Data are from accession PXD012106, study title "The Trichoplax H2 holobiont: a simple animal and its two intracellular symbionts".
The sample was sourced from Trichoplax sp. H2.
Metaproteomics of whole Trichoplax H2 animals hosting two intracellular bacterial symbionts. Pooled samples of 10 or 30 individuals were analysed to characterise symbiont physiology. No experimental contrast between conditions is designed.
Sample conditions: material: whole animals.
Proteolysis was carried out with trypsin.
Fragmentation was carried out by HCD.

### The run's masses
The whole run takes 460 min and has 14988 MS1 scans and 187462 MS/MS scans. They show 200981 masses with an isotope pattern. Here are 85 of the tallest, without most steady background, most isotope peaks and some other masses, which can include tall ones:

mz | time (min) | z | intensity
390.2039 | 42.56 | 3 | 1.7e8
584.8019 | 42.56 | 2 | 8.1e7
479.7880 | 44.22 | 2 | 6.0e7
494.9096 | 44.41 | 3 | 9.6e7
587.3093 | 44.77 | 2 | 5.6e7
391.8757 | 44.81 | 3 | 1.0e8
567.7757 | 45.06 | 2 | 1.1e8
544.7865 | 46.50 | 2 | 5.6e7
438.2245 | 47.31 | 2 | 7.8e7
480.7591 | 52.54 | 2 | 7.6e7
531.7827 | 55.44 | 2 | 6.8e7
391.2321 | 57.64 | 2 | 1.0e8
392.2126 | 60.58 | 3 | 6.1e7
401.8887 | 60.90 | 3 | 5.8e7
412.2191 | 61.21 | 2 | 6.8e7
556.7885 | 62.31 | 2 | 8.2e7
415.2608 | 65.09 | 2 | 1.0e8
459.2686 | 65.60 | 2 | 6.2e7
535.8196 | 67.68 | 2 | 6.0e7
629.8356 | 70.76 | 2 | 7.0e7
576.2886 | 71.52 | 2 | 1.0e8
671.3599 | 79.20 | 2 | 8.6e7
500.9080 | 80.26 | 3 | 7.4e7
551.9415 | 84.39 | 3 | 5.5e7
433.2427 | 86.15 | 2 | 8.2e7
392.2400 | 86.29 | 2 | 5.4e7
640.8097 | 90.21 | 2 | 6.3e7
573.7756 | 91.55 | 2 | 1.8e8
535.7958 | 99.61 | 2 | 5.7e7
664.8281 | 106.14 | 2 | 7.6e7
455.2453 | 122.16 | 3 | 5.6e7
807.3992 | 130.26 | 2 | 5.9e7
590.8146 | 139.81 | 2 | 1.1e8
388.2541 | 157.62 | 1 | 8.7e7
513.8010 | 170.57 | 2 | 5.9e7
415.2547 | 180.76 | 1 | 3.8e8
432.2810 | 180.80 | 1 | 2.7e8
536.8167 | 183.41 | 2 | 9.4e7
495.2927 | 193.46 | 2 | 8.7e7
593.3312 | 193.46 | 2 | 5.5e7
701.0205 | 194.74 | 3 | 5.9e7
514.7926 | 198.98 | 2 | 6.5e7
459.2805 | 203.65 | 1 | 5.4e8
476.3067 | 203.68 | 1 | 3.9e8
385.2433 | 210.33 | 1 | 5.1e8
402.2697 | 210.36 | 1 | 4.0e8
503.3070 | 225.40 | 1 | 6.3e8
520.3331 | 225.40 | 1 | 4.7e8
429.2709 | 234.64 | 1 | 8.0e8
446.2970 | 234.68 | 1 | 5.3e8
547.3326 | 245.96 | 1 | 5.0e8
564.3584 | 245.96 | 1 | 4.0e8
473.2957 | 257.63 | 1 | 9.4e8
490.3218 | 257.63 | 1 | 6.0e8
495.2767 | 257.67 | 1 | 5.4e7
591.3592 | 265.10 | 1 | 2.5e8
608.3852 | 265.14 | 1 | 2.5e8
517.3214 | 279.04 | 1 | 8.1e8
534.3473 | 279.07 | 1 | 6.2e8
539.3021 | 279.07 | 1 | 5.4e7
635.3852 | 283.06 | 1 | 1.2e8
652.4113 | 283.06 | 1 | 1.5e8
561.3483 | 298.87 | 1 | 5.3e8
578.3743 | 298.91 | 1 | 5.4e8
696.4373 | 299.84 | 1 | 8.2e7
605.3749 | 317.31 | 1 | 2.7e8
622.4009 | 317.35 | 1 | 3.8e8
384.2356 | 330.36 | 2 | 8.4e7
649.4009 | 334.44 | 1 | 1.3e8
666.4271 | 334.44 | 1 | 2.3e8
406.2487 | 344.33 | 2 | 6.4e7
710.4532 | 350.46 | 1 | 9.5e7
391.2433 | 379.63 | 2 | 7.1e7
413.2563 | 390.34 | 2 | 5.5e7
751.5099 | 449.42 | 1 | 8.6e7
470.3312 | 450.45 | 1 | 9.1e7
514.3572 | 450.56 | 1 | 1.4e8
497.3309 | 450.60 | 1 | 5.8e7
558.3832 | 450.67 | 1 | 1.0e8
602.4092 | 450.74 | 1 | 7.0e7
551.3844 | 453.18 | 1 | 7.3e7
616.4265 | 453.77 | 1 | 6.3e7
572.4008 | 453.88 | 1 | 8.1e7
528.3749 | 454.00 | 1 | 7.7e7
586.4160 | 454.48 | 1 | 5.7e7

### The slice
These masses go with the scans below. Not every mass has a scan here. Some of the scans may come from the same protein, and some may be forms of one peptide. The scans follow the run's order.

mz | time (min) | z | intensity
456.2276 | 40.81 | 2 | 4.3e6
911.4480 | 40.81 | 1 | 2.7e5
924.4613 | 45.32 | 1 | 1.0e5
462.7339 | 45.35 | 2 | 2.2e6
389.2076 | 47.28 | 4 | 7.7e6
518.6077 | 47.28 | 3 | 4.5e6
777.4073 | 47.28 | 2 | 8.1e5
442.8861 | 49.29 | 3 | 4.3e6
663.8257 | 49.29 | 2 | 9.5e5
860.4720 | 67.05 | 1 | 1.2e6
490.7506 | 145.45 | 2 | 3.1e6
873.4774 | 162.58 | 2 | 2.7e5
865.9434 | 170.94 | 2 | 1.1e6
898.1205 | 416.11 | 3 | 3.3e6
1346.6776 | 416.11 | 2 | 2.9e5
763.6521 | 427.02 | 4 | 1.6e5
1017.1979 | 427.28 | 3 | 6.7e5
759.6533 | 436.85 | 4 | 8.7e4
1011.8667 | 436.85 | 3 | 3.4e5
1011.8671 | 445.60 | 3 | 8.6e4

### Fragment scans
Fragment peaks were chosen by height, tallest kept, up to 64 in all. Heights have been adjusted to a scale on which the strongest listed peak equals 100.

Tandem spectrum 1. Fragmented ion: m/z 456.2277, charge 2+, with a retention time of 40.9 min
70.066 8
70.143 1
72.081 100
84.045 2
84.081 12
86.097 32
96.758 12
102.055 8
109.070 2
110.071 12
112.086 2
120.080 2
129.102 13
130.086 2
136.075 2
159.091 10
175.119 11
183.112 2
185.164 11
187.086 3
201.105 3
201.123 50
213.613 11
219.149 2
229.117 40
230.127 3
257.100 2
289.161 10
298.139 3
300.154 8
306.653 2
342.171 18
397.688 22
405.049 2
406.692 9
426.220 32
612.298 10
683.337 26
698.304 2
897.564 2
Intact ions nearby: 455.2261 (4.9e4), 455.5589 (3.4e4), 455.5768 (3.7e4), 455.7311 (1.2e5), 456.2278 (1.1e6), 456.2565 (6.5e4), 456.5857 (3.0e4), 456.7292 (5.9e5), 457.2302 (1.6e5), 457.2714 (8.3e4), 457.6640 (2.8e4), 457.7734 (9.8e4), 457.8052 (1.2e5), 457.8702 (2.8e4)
Fragment annotation: 175.119 -> y1, 289.161 -> y2, 426.220 -> y3, 612.298 -> y4, 306.653 -> y4(2+), 683.337 -> y5, 342.171 -> y5(2+), 406.692 -> y6(2+), 229.117 -> b2, 300.154 -> b3, 298.139 -> y4-NH3(2+), 397.688 -> y6-H2O(2+), 201.123 -> a2, 72.081 -> V immonium, 84.045 -> E-H2O immonium, 102.055 -> E immonium, 110.071 -> H immonium, 112.086 -> R-NH3 immonium, 159.091 -> W immonium
Top hit: VEAWHNR 99%
Source protein: glutathione transferase (TRIADDRAFT_38086, B3S535, Trichoplax adhaerens)

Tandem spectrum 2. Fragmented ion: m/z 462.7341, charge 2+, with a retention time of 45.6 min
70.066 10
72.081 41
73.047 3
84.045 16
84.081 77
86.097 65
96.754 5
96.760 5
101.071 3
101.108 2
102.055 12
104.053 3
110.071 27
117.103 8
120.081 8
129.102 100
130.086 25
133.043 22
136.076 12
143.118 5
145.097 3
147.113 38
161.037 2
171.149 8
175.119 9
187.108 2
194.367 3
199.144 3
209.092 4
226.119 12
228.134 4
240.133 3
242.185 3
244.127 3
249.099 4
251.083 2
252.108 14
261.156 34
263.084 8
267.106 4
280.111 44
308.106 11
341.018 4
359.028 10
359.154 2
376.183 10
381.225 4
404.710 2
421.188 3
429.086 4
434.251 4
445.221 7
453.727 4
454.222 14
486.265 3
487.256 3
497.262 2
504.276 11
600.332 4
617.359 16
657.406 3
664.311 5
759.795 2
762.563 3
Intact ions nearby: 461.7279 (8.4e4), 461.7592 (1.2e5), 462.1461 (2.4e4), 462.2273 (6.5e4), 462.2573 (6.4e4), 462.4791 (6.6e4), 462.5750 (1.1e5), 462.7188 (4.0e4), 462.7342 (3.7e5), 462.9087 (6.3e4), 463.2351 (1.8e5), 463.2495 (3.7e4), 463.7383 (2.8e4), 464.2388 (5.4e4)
Fragment annotation: 147.113 -> y1, 261.156 -> y2, 376.183 -> y3, 504.276 -> y4, 617.359 -> y5, 308.106 -> b2, 421.188 -> b3, 664.311 -> b5, 129.102 -> y1-H2O, 130.086 -> y1-NH3, 244.127 -> y2-NH3, 359.154 -> y3-NH3, 486.265 -> y4-H2O, 600.332 -> y5-NH3, 133.043 -> a1, 280.111 -> a2, 453.727 -> precursor-H2O(2+), 454.222 -> precursor-NH3(2+), 242.185 -> internal LK, 84.081 -> K-NH3 immonium, 86.097 -> L/I immonium, 101.108 -> K immonium, 120.081 -> F immonium
Top hit: C[+57.0215]FLKDNK 99%
Source protein: glutathione transferase (TRIADDRAFT_38086, B3S535, Trichoplax adhaerens)

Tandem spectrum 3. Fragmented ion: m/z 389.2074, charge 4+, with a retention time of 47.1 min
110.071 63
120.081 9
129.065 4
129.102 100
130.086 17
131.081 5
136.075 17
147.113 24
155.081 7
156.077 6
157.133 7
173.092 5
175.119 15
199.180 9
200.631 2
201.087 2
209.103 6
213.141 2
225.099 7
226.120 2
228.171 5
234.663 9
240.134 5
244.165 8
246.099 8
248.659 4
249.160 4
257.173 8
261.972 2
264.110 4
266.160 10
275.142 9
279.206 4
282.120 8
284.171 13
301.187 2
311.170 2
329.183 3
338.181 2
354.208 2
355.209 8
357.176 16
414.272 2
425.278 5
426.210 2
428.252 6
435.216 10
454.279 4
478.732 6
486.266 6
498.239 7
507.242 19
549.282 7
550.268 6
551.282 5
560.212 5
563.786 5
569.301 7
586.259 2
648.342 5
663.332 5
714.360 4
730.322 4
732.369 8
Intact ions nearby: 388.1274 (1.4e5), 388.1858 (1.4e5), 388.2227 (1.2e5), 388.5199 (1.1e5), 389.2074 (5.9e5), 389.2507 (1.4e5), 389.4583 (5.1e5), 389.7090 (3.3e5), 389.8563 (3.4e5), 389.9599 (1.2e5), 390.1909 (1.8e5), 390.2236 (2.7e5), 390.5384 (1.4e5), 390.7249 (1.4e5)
Fragment annotation: 147.113 -> y1, 284.171 -> y2, 355.209 -> y3, 454.279 -> y4, 569.301 -> y5, 732.369 -> y6, 435.216 -> y7(2+), 478.732 -> y8(2+), 507.242 -> y9(2+), 563.786 -> y10(2+), 228.171 -> b2, 428.252 -> b4, 129.102 -> y1-H2O, 130.086 -> y1-NH3, 266.160 -> y2-H2O, 338.181 -> y3-NH3, 714.360 -> y6-H2O, 426.210 -> y7-H2O(2+), 498.239 -> y9-H2O(2+), 264.110 -> internal GSH-H2O, 282.120 -> internal GSH, 311.170 -> internal KEA-H2O, 329.183 -> internal KEA, 110.071 -> H immonium, 136.075 -> Y immonium
Top hit: VKEALGSHYDVAHK 99%
Source protein: glutathione transferase (TRIADDRAFT_38086, B3S535, Trichoplax adhaerens)

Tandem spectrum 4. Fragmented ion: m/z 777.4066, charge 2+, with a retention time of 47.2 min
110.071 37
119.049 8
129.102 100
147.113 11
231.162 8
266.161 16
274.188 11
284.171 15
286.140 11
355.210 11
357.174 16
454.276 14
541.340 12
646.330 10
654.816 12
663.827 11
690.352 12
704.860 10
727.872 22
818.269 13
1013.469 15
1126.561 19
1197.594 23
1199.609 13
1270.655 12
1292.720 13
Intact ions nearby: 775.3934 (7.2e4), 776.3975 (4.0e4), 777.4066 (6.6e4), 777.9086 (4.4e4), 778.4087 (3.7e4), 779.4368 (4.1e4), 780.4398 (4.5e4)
Same neutral mass as scan 3, in a different charge state and at about the same time. Recurring here: that scan's y1, y2, y3 and y4.
Fragment annotation: 147.113 -> y1, 284.171 -> y2, 355.210 -> y3, 454.276 -> y4, 1013.469 -> y9, 1126.561 -> y10, 1197.594 -> y11, 663.827 -> y12(2+), 727.872 -> y13(2+), 541.340 -> b5, 1199.609 -> b11, 1270.655 -> b12, 129.102 -> y1-H2O, 266.161 -> y2-H2O, 654.816 -> y12-H2O(2+), 286.140 -> internal DVA, 110.071 -> H immonium
Top hit: VKEALGSHYDVAHK 99%
Source protein: glutathione transferase (TRIADDRAFT_38086, B3S535, Trichoplax adhaerens)

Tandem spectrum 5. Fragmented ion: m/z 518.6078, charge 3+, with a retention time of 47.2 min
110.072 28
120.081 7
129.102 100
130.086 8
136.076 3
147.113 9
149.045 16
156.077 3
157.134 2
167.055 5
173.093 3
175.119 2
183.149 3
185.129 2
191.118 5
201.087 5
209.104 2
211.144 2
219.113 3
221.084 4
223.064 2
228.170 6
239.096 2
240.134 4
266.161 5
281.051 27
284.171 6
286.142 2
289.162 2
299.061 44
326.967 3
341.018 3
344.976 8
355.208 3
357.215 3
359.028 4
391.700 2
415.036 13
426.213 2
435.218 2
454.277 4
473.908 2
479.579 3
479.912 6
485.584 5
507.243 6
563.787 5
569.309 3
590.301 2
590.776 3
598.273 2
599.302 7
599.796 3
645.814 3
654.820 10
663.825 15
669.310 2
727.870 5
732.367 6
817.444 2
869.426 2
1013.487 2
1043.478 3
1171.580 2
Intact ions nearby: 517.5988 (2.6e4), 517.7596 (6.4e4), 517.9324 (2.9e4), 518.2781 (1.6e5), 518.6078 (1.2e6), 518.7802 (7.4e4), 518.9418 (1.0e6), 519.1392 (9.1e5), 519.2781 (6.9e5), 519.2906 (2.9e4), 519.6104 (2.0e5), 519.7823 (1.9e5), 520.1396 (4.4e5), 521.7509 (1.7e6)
The same neutral mass as scan 3, at another charge and at about the same time. Recurring here: scan 3's y2, y3, y4, y5, y6, y7(2+), y9(2+) and y10(2+).
Fragment annotation: 147.113 -> y1, 284.171 -> y2, 355.208 -> y3, 454.277 -> y4, 569.309 -> y5, 732.367 -> y6, 869.426 -> y7, 435.218 -> y7(2+), 1013.487 -> y9, 507.243 -> y9(2+), 563.787 -> y10(2+), 599.302 -> y11(2+), 663.825 -> y12(2+), 727.870 -> y13(2+), 485.584 -> y13(3+), 228.170 -> b2, 357.215 -> b3, 129.102 -> y1-H2O, 130.086 -> y1-NH3, 266.161 -> y2-H2O, 426.213 -> y7-H2O(2+), 590.301 -> y11-H2O(2+), 654.820 -> y12-H2O(2+), 211.144 -> b2-NH3, 286.142 -> internal DVA, 110.072 -> H immonium, 136.076 -> Y immonium
Top hit: VKEALGSHYDVAHK 99%
Source protein: glutathione transferase (TRIADDRAFT_38086, B3S535, Trichoplax adhaerens)

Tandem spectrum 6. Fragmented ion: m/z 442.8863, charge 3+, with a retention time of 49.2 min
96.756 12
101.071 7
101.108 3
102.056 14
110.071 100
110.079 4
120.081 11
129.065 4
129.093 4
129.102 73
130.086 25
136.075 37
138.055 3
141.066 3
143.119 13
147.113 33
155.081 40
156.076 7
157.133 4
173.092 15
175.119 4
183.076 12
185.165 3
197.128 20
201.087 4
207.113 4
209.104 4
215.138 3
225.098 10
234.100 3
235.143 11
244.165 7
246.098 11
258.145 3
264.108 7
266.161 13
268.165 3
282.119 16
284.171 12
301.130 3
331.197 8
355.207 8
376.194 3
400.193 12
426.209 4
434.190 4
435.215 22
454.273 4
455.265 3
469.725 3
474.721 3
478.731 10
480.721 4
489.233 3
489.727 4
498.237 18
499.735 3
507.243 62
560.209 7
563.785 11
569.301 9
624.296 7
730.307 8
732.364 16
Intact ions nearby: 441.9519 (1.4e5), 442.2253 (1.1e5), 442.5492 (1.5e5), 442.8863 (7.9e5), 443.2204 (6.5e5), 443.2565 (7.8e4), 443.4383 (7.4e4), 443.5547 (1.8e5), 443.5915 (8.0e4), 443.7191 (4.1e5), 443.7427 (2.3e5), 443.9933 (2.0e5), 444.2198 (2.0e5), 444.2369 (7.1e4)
Relative to scan 4, the neutral mass is about 227.16 Da lighter. Shared peaks include that scan's y1, y2, y3 and y4.
Fragment annotation: 147.113 -> y1, 284.171 -> y2, 355.207 -> y3, 454.273 -> y4, 569.301 -> y5, 732.364 -> y6, 435.215 -> y7(2+), 478.731 -> y8(2+), 507.243 -> y9(2+), 563.785 -> y10(2+), 376.194 -> y10(3+), 201.087 -> b2, 129.102 -> y1-H2O, 130.086 -> y1-NH3, 266.161 -> y2-H2O, 426.209 -> y7-H2O(2+), 469.725 -> y8-H2O(2+), 498.237 -> y9-H2O(2+), 183.076 -> b2-H2O, 102.056 -> a1, 173.092 -> a2, 209.104 -> internal AH, 225.098 -> internal SH, 258.145 -> internal LGS, 264.108 -> internal GSH-H2O, 282.119 -> internal GSH, 301.130 -> internal HY, 101.108 -> K immonium, 110.071 -> H immonium, 136.075 -> Y immonium
Top hit: EALGSHYDVAHK 99%
Source protein: glutathione transferase (TRIADDRAFT_38086, B3S535, Trichoplax adhaerens)

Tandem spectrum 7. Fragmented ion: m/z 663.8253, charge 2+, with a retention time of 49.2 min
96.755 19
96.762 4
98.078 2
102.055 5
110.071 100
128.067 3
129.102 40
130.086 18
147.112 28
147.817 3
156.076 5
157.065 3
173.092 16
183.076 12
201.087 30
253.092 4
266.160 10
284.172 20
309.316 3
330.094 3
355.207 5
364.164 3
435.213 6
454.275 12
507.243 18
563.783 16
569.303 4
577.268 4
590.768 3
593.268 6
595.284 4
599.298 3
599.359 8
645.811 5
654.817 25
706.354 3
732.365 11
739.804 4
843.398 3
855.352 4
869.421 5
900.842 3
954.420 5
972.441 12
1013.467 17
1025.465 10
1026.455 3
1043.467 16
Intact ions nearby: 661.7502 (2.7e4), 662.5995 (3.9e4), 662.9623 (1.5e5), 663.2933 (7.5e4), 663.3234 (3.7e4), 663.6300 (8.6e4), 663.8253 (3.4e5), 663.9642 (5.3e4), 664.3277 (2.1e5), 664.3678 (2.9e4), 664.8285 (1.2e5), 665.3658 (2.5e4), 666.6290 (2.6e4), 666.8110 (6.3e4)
Same neutral mass as scan 6, at another charge and at about the same time. The peaks in common include that scan's y2, y3, y4, y5, y6, y7(2+), y9(2+) and y10(2+).
Fragment annotation: 147.112 -> y1, 284.172 -> y2, 355.207 -> y3, 454.275 -> y4, 569.303 -> y5, 732.365 -> y6, 869.421 -> y7, 435.213 -> y7(2+), 1013.467 -> y9, 507.243 -> y9(2+), 563.783 -> y10(2+), 599.298 -> y11(2+), 201.087 -> b2, 595.284 -> b6, 972.441 -> b9, 1043.467 -> b10, 590.768 -> b11(2+), 129.102 -> y1-H2O, 130.086 -> y1-NH3, 266.160 -> y2-H2O, 183.076 -> b2-H2O, 577.268 -> b6-H2O, 855.352 -> b8-H2O, 954.420 -> b9-H2O, 1025.465 -> b10-H2O, 102.055 -> a1, 173.092 -> a2, 654.817 -> precursor-H2O(2+), 110.071 -> H immonium
Top hit: EALGSHYDVAHK 99%
Source protein: glutathione transferase (TRIADDRAFT_38086, B3S535, Trichoplax adhaerens)

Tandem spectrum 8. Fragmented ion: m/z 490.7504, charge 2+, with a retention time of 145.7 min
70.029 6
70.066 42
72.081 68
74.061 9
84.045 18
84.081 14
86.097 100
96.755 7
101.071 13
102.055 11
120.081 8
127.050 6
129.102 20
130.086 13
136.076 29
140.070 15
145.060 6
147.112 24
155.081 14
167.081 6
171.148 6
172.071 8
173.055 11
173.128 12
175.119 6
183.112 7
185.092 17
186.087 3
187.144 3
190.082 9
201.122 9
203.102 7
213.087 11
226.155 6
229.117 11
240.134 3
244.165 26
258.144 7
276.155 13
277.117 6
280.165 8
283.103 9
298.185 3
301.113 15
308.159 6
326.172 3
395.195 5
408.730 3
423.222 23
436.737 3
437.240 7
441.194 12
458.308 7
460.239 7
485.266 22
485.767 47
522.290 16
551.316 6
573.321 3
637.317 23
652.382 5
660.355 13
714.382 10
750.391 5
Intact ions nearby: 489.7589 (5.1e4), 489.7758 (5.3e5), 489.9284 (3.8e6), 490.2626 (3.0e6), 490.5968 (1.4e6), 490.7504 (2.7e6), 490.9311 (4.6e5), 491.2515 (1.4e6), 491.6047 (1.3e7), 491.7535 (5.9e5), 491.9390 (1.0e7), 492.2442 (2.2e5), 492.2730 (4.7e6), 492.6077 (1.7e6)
Fragment annotation: 147.112 -> y1, 276.155 -> y2, 423.222 -> y3, 522.290 -> y4, 637.317 -> y5, 129.102 -> y1-H2O, 130.086 -> y1-NH3, 258.144 -> y2-H2O, 213.087 -> b2-H2O, 326.172 -> b3-H2O, 441.194 -> b4-H2O, 102.055 -> a1, 203.102 -> a2, 72.081 -> V immonium, 74.061 -> T immonium, 84.045 -> E-H2O immonium, 84.081 -> K-NH3 immonium, 86.097 -> L/I immonium, 120.081 -> F immonium
Top hit: ETLDVFEK 99%
Source protein: glutathione transferase (TRIADDRAFT_38086, B3S535, Trichoplax adhaerens)
Probable second peptide in the scan: KPLPDYVSISEPK (3+), giving 226.155 -> b2, 244.165 -> y2, 460.239 -> y4, 551.316 -> b5, 573.321 -> y5, 660.355 -> y6, 714.382 -> b6

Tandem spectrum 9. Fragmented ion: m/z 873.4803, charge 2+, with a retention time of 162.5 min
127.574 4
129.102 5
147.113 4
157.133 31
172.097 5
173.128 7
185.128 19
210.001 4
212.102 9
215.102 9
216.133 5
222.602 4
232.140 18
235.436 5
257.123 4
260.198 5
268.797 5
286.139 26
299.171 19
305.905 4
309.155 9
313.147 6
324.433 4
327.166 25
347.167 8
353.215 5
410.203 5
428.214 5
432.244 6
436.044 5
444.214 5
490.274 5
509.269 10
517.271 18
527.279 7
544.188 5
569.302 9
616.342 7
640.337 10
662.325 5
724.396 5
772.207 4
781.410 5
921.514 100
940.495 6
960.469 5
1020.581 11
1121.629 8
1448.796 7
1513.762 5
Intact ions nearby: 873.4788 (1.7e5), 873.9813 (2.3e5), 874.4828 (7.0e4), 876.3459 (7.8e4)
Fragment annotation: 147.113 -> y1, 260.198 -> y2, 432.244 -> y4, 569.302 -> y5, 640.337 -> y6, 921.514 -> y9, 1020.581 -> y10, 1121.629 -> y11, 724.396 -> y14(2+), 185.128 -> b2, 299.171 -> b3, 129.102 -> y1-H2O, 616.342 -> y12-H2O(2+), 157.133 -> a2, 212.102 -> internal NP, 286.139 -> internal GDL, 309.155 -> internal PTQ-H2O, 313.147 -> internal NPT, 327.166 -> internal PTQ, 353.215 -> internal PAIA, 428.214 -> internal PTQT, 490.274 -> internal PAIAH, 527.279 -> internal PTQTV
Top hit: AINPTQTVPAIAHGDLK 99%
Source protein: glutathione transferase (TRIADDRAFT_38086, B3S535, Trichoplax adhaerens)

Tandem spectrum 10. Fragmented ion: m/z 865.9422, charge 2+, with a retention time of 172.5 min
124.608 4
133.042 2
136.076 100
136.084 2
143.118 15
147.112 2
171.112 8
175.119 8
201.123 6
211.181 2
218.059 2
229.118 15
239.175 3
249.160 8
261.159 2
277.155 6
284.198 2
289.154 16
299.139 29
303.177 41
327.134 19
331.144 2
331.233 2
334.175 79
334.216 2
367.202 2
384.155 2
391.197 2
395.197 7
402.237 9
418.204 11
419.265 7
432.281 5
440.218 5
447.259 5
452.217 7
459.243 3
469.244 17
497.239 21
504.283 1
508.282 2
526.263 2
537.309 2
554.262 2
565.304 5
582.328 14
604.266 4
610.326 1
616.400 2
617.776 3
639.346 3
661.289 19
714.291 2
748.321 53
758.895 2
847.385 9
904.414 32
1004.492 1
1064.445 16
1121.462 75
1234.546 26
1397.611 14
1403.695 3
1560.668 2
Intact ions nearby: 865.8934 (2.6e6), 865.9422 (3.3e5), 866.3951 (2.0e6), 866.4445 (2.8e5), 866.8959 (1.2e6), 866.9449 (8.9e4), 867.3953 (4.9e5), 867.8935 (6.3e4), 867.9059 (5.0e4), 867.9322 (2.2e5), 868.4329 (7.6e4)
Fragment annotation: 147.112 -> y1, 331.233 -> y3, 432.281 -> y4, 616.400 -> y6, 1403.695 -> y13, 229.118 -> b2, 201.123 -> a2
Top hit: VEVSEEEQNAAITALK 90%
Source protein: glutathione transferase (TRIADDRAFT_38086, B3S535, Trichoplax adhaerens)
Probable second peptide in the scan: GIYYLGC[+57.0215]GVSGGEDGAR (2+), giving 171.112 -> b2, 175.119 -> y1, 303.177 -> y3, 334.175 -> b3, 418.204 -> y4, 497.239 -> b4, 604.266 -> y6, 661.289 -> y7, 748.321 -> y8, 847.385 -> y9, 904.414 -> y10, 1064.445 -> y11, 1121.462 -> y12, 1234.546 -> y13, 1397.611 -> y14, 1560.668 -> y15

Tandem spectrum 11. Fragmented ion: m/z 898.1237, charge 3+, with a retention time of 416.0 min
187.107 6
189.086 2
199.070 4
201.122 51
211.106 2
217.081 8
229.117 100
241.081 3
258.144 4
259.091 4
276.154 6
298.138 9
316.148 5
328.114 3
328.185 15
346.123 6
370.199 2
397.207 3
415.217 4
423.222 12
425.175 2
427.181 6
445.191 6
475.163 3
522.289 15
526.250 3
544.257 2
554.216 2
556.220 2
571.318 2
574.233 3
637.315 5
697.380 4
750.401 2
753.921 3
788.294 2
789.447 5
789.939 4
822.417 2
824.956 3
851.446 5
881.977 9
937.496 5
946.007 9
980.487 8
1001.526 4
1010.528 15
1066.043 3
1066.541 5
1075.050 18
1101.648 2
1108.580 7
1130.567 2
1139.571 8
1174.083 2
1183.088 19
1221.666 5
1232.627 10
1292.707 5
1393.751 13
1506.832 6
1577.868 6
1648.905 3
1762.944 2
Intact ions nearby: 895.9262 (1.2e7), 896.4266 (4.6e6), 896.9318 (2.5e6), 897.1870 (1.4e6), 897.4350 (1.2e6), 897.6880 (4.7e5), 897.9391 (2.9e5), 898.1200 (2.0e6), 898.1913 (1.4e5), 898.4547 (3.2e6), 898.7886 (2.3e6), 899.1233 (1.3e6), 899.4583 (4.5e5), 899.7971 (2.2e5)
Compared with scan 10, this peptide measures about 961.48 Da heavier. The peaks in common include scan 10's b2. Moved by the same mass: that scan's y1 to 1108.580 (y9 here), y3 to 1292.707 (y11 here), y4 to 1393.751 (y12 here), y6 to 1577.868 (y14 here).
Fragment annotation: 276.154 -> y2, 423.222 -> y3, 522.289 -> y4, 637.315 -> y5, 750.401 -> y6, 851.446 -> y7, 980.487 -> y8, 1108.580 -> y9, 1221.666 -> y10, 1292.707 -> y11, 1393.751 -> y12, 697.380 -> y12(2+), 1506.832 -> y13, 753.921 -> y13(2+), 1577.868 -> y14, 1648.905 -> y15, 824.956 -> y15(2+), 1762.944 -> y16, 881.977 -> y16(2+), 946.007 -> y17(2+), 1010.528 -> y18(2+), 1075.050 -> y19(2+), 1139.571 -> y20(2+), 1183.088 -> y21(2+), 1232.627 -> y22(2+), 229.117 -> b2, 328.185 -> b3, 415.217 -> b4, 544.257 -> b5, 258.144 -> y2-H2O, 937.496 -> y17-NH3(2+), 1001.526 -> y18-H2O(2+), 1066.043 -> y19-H2O(2+), 1066.541 -> y19-NH3(2+), 1130.567 -> y20-H2O(2+), 1174.083 -> y21-H2O(2+), 211.106 -> b2-H2O, 397.207 -> b4-H2O, 526.250 -> b5-H2O, 201.122 -> a2, 187.107 -> internal VS, 189.086 -> internal SE-CO, 199.070 -> internal SE-H2O, 217.081 -> internal SE, 241.081 -> internal EE-H2O, 259.091 -> internal EE, 298.138 -> internal EVS-H2O, 316.148 -> internal EVS, 328.114 -> internal SEE-H2O, 346.123 -> internal SEE, 445.191 -> internal EVSE, 475.163 -> internal SEEE
Top hit: VEVSEEEQNAAITALKETLDVFEK 99%
Source protein: glutathione transferase (TRIADDRAFT_38086, B3S535, Trichoplax adhaerens)

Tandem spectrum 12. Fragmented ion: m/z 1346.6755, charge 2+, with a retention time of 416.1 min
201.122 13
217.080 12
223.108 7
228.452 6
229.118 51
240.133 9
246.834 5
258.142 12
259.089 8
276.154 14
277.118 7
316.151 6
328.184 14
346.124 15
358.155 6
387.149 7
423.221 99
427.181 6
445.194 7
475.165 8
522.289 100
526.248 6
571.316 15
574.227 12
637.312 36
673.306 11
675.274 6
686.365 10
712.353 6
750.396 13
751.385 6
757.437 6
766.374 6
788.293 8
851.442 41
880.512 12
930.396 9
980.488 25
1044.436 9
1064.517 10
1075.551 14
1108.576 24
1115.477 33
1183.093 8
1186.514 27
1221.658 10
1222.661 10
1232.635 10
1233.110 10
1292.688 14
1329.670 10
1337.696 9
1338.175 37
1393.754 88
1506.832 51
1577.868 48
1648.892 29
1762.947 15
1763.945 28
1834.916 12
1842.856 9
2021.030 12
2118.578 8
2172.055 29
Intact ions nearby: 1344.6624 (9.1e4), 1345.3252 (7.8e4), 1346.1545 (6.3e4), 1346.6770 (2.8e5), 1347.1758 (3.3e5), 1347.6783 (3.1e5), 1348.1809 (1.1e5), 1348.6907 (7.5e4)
Same neutral mass as scan 11, in a different charge state and at about the same time. Shared peaks include that scan's y11, y12, y13, y14, y15, y16, y21(2+) and y22(2+).
Fragment annotation: 276.154 -> y2, 423.221 -> y3, 522.289 -> y4, 637.312 -> y5, 750.396 -> y6, 851.442 -> y7, 980.488 -> y8, 1108.576 -> y9, 1221.658 -> y10, 1292.688 -> y11, 1393.754 -> y12, 1506.832 -> y13, 1577.868 -> y14, 1648.892 -> y15, 1762.947 -> y16, 1183.093 -> y21(2+), 1232.635 -> y22(2+), 229.118 -> b2, 328.184 -> b3, 673.306 -> b6, 930.396 -> b8, 1044.436 -> b9, 1115.477 -> b10, 1186.514 -> b11, 258.142 -> y2-H2O, 526.248 -> b5-H2O, 201.122 -> a2, 1338.175 -> precursor-NH3(2+), 217.080 -> internal SE, 259.089 -> internal EE, 277.118 -> internal FE, 316.151 -> internal EVS, 346.124 -> internal SEE, 387.149 -> internal EEQ, 475.165 -> internal SEEE, 1222.661 -> y10 iso1, 1763.945 -> y16 iso1
Top hit: VEVSEEEQNAAITALKETLDVFEK 99%
Source protein: glutathione transferase (TRIADDRAFT_38086, B3S535, Trichoplax adhaerens)

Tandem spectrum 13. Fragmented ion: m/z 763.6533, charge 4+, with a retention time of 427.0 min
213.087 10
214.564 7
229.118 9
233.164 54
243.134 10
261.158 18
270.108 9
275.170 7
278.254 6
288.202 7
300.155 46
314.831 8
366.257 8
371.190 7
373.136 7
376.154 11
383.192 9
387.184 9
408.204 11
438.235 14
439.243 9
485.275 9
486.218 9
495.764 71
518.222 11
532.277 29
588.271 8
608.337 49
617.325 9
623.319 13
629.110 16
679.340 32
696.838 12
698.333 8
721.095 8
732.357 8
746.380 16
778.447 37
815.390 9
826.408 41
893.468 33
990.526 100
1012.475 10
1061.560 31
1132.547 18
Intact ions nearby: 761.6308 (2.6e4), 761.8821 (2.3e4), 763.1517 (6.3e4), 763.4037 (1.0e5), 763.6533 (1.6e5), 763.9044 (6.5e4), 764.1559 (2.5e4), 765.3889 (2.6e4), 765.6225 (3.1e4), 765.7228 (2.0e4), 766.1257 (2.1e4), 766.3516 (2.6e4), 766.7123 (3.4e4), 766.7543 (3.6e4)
Fragment annotation: 275.170 -> y3, 438.235 -> y4, 608.337 -> y6, 778.447 -> y8, 893.468 -> y9, 990.526 -> y10, 495.764 -> y10(2+), 1061.560 -> y11, 261.158 -> b2, 1132.547 -> b11, 815.390 -> b8-H2O, 233.164 -> a2, 213.087 -> internal PD, 229.118 -> internal DL, 243.134 -> internal EI, 270.108 -> internal PDG, 300.155 -> internal IAD, 371.190 -> internal AIGE, 373.136 -> internal AGDE, 376.154 -> internal DLM[+15.9949], 383.192 -> internal PDGI, 387.184 -> internal SIAD
Top hit: FIAGDEISIADLM[+15.9949]AIGELIAPDGIGIYAGK selected as M+2 90%
Source protein: glutathione transferase (TRIADDRAFT_38086, B3S535, Trichoplax adhaerens)

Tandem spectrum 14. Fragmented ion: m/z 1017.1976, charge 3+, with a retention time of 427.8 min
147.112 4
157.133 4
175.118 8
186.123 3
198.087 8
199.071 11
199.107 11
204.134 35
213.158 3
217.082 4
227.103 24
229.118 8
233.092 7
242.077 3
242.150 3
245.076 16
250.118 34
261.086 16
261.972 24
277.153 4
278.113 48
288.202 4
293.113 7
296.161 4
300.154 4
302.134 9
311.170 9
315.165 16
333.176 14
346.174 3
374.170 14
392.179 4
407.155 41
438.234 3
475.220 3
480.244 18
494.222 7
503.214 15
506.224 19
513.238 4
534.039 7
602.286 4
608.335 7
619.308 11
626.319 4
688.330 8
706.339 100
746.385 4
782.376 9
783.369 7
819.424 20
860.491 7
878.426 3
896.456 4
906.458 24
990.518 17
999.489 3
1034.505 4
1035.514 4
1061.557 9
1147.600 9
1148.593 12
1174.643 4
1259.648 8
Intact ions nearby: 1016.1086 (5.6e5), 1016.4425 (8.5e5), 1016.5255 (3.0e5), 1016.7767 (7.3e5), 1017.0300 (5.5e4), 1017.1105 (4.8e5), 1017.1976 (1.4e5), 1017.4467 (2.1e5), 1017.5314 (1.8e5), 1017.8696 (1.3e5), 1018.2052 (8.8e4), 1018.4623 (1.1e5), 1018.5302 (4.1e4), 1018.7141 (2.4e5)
Fragment annotation: 147.112 -> y1, 204.134 -> y2, 438.234 -> y4, 608.335 -> y6, 990.518 -> y10, 1061.557 -> y11, 1174.643 -> y12, 186.123 -> y2-H2O, 296.161 -> y6-NH3(2+)
Top hit: FIAGDEISIADLM[+15.9949]AIGELIAPDGIGIYAGK 90%
Source protein: glutathione transferase (TRIADDRAFT_38086, B3S535, Trichoplax adhaerens)

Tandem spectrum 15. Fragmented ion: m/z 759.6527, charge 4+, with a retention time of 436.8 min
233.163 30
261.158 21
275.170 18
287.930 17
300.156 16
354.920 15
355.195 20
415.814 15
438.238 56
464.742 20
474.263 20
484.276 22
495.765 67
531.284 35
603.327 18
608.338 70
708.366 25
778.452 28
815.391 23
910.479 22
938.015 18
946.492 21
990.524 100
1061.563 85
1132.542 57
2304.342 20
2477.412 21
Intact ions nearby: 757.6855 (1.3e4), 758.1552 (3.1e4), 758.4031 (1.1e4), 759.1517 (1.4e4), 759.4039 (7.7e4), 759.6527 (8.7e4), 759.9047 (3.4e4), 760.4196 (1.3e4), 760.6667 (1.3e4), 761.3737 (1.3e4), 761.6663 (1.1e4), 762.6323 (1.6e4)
Fragment annotation: 275.170 -> y3, 438.238 -> y4, 608.338 -> y6, 778.452 -> y8, 990.524 -> y10, 495.765 -> y10(2+), 1061.563 -> y11, 531.284 -> y11(2+), 261.158 -> b2, 946.492 -> b9, 1132.542 -> b11, 815.391 -> b8-H2O, 233.163 -> a2, 300.156 -> internal IAD
Top hit: FIAGDEISIADLMAIGELIAPDGIGIYAGK selected as M+2 90%
Source protein: glutathione transferase (TRIADDRAFT_38086, B3S535, Trichoplax adhaerens)

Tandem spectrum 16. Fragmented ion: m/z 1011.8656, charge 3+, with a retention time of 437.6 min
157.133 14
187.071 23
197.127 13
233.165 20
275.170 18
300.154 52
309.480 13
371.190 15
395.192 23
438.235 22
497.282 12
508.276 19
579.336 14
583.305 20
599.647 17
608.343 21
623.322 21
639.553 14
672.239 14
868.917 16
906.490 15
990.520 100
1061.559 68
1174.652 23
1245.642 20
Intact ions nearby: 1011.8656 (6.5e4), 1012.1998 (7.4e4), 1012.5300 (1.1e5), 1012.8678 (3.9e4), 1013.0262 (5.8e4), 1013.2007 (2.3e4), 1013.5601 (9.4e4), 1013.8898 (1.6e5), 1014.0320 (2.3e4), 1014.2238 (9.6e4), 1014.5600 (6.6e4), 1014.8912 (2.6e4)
Against scan 14, the neutral mass is about 16.00 Da lighter. The peaks in common include that scan's y4, y6, y10, y11 and y12.
Fragment annotation: 275.170 -> y3, 438.235 -> y4, 608.343 -> y6, 990.520 -> y10, 1061.559 -> y11, 1174.652 -> y12, 1245.642 -> b12, 233.165 -> a2, 187.071 -> internal AD, 300.154 -> internal IAD, 371.190 -> internal AIGE
Top hit: FIAGDEISIADLMAIGELIAPDGIGIYAGK 60%
Source protein: glutathione transferase (TRIADDRAFT_38086, B3S535, Trichoplax adhaerens), if the peptide is right

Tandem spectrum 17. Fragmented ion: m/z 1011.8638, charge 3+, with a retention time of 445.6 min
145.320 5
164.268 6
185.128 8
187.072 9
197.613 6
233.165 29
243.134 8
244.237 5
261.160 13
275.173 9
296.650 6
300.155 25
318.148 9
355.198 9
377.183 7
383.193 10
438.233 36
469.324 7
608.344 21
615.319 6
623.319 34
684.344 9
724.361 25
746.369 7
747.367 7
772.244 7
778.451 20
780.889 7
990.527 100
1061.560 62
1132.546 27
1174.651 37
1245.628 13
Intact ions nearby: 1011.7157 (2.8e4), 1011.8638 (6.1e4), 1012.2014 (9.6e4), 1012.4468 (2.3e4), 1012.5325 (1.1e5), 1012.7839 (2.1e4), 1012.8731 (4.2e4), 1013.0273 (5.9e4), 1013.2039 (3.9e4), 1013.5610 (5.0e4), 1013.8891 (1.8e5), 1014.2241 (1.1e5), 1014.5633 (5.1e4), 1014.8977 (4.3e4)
Relative to scan 14, the neutral mass is about 16.00 Da lighter. Shared peaks include scan 14's y4, y6, y10, y11 and y12.
Fragment annotation: 275.173 -> y3, 438.233 -> y4, 608.344 -> y6, 778.451 -> y8, 990.527 -> y10, 1061.560 -> y11, 1174.651 -> y12, 261.160 -> b2, 746.369 -> b7, 1132.546 -> b11, 1245.628 -> b12, 233.165 -> a2, 185.128 -> internal IA, 187.072 -> internal AD, 243.134 -> internal EI, 300.155 -> internal IAD, 383.193 -> internal PDGI
Top hit: FIAGDEISIADLMAIGELIAPDGIGIYAGK 90%
Source protein: glutathione transferase (TRIADDRAFT_38086, B3S535, Trichoplax adhaerens)

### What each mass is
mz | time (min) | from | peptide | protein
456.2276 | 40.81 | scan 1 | VEAWHNR | glutathione transferase (B3S535)
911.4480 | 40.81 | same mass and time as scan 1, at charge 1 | VEAWHNR | glutathione transferase (B3S535)
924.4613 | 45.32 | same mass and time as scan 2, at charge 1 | C[+57.0215]FLKDNK | glutathione transferase (B3S535)
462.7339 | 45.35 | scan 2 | C[+57.0215]FLKDNK | glutathione transferase (B3S535)
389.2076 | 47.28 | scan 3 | VKEALGSHYDVAHK | glutathione transferase (B3S535)
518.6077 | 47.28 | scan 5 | VKEALGSHYDVAHK | glutathione transferase (B3S535)
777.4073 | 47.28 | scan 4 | VKEALGSHYDVAHK | glutathione transferase (B3S535)
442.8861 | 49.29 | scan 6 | EALGSHYDVAHK | glutathione transferase (B3S535)
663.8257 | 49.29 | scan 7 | EALGSHYDVAHK | glutathione transferase (B3S535)
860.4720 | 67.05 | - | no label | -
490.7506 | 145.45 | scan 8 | ETLDVFEK | glutathione transferase (B3S535)
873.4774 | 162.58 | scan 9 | AINPTQTVPAIAHGDLK | glutathione transferase (B3S535)
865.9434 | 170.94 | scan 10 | VEVSEEEQNAAITALK | glutathione transferase (B3S535)
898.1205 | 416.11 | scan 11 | VEVSEEEQNAAITALKETLDVFEK | glutathione transferase (B3S535)
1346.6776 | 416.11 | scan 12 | VEVSEEEQNAAITALKETLDVFEK | glutathione transferase (B3S535)
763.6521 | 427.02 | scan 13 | FIAGDEISIADLM[+15.9949]AIGELIAPDGIGIYAGK selected as M+2 | glutathione transferase (B3S535)
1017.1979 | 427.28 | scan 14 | FIAGDEISIADLM[+15.9949]AIGELIAPDGIGIYAGK | glutathione transferase (B3S535)
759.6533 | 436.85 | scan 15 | FIAGDEISIADLMAIGELIAPDGIGIYAGK selected as M+2 | glutathione transferase (B3S535)
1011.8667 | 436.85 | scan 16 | FIAGDEISIADLMAIGELIAPDGIGIYAGK (uncertain) | glutathione transferase (B3S535), if the peptide is right
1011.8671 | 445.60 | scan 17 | FIAGDEISIADLMAIGELIAPDGIGIYAGK | glutathione transferase (B3S535)

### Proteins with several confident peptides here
- Scans 1, 2, 3, 4, 5, 6, 7, 8, 9, 10, 11, 12, 13, 14, 15 and 17: 9 peptides of glutathione transferase (TRIADDRAFT_38086, B3S535, Trichoplax adhaerens). These scans cover residues 48-64, 128-188 and 193-213 of its 232 residues. Scan 16 may belong here too.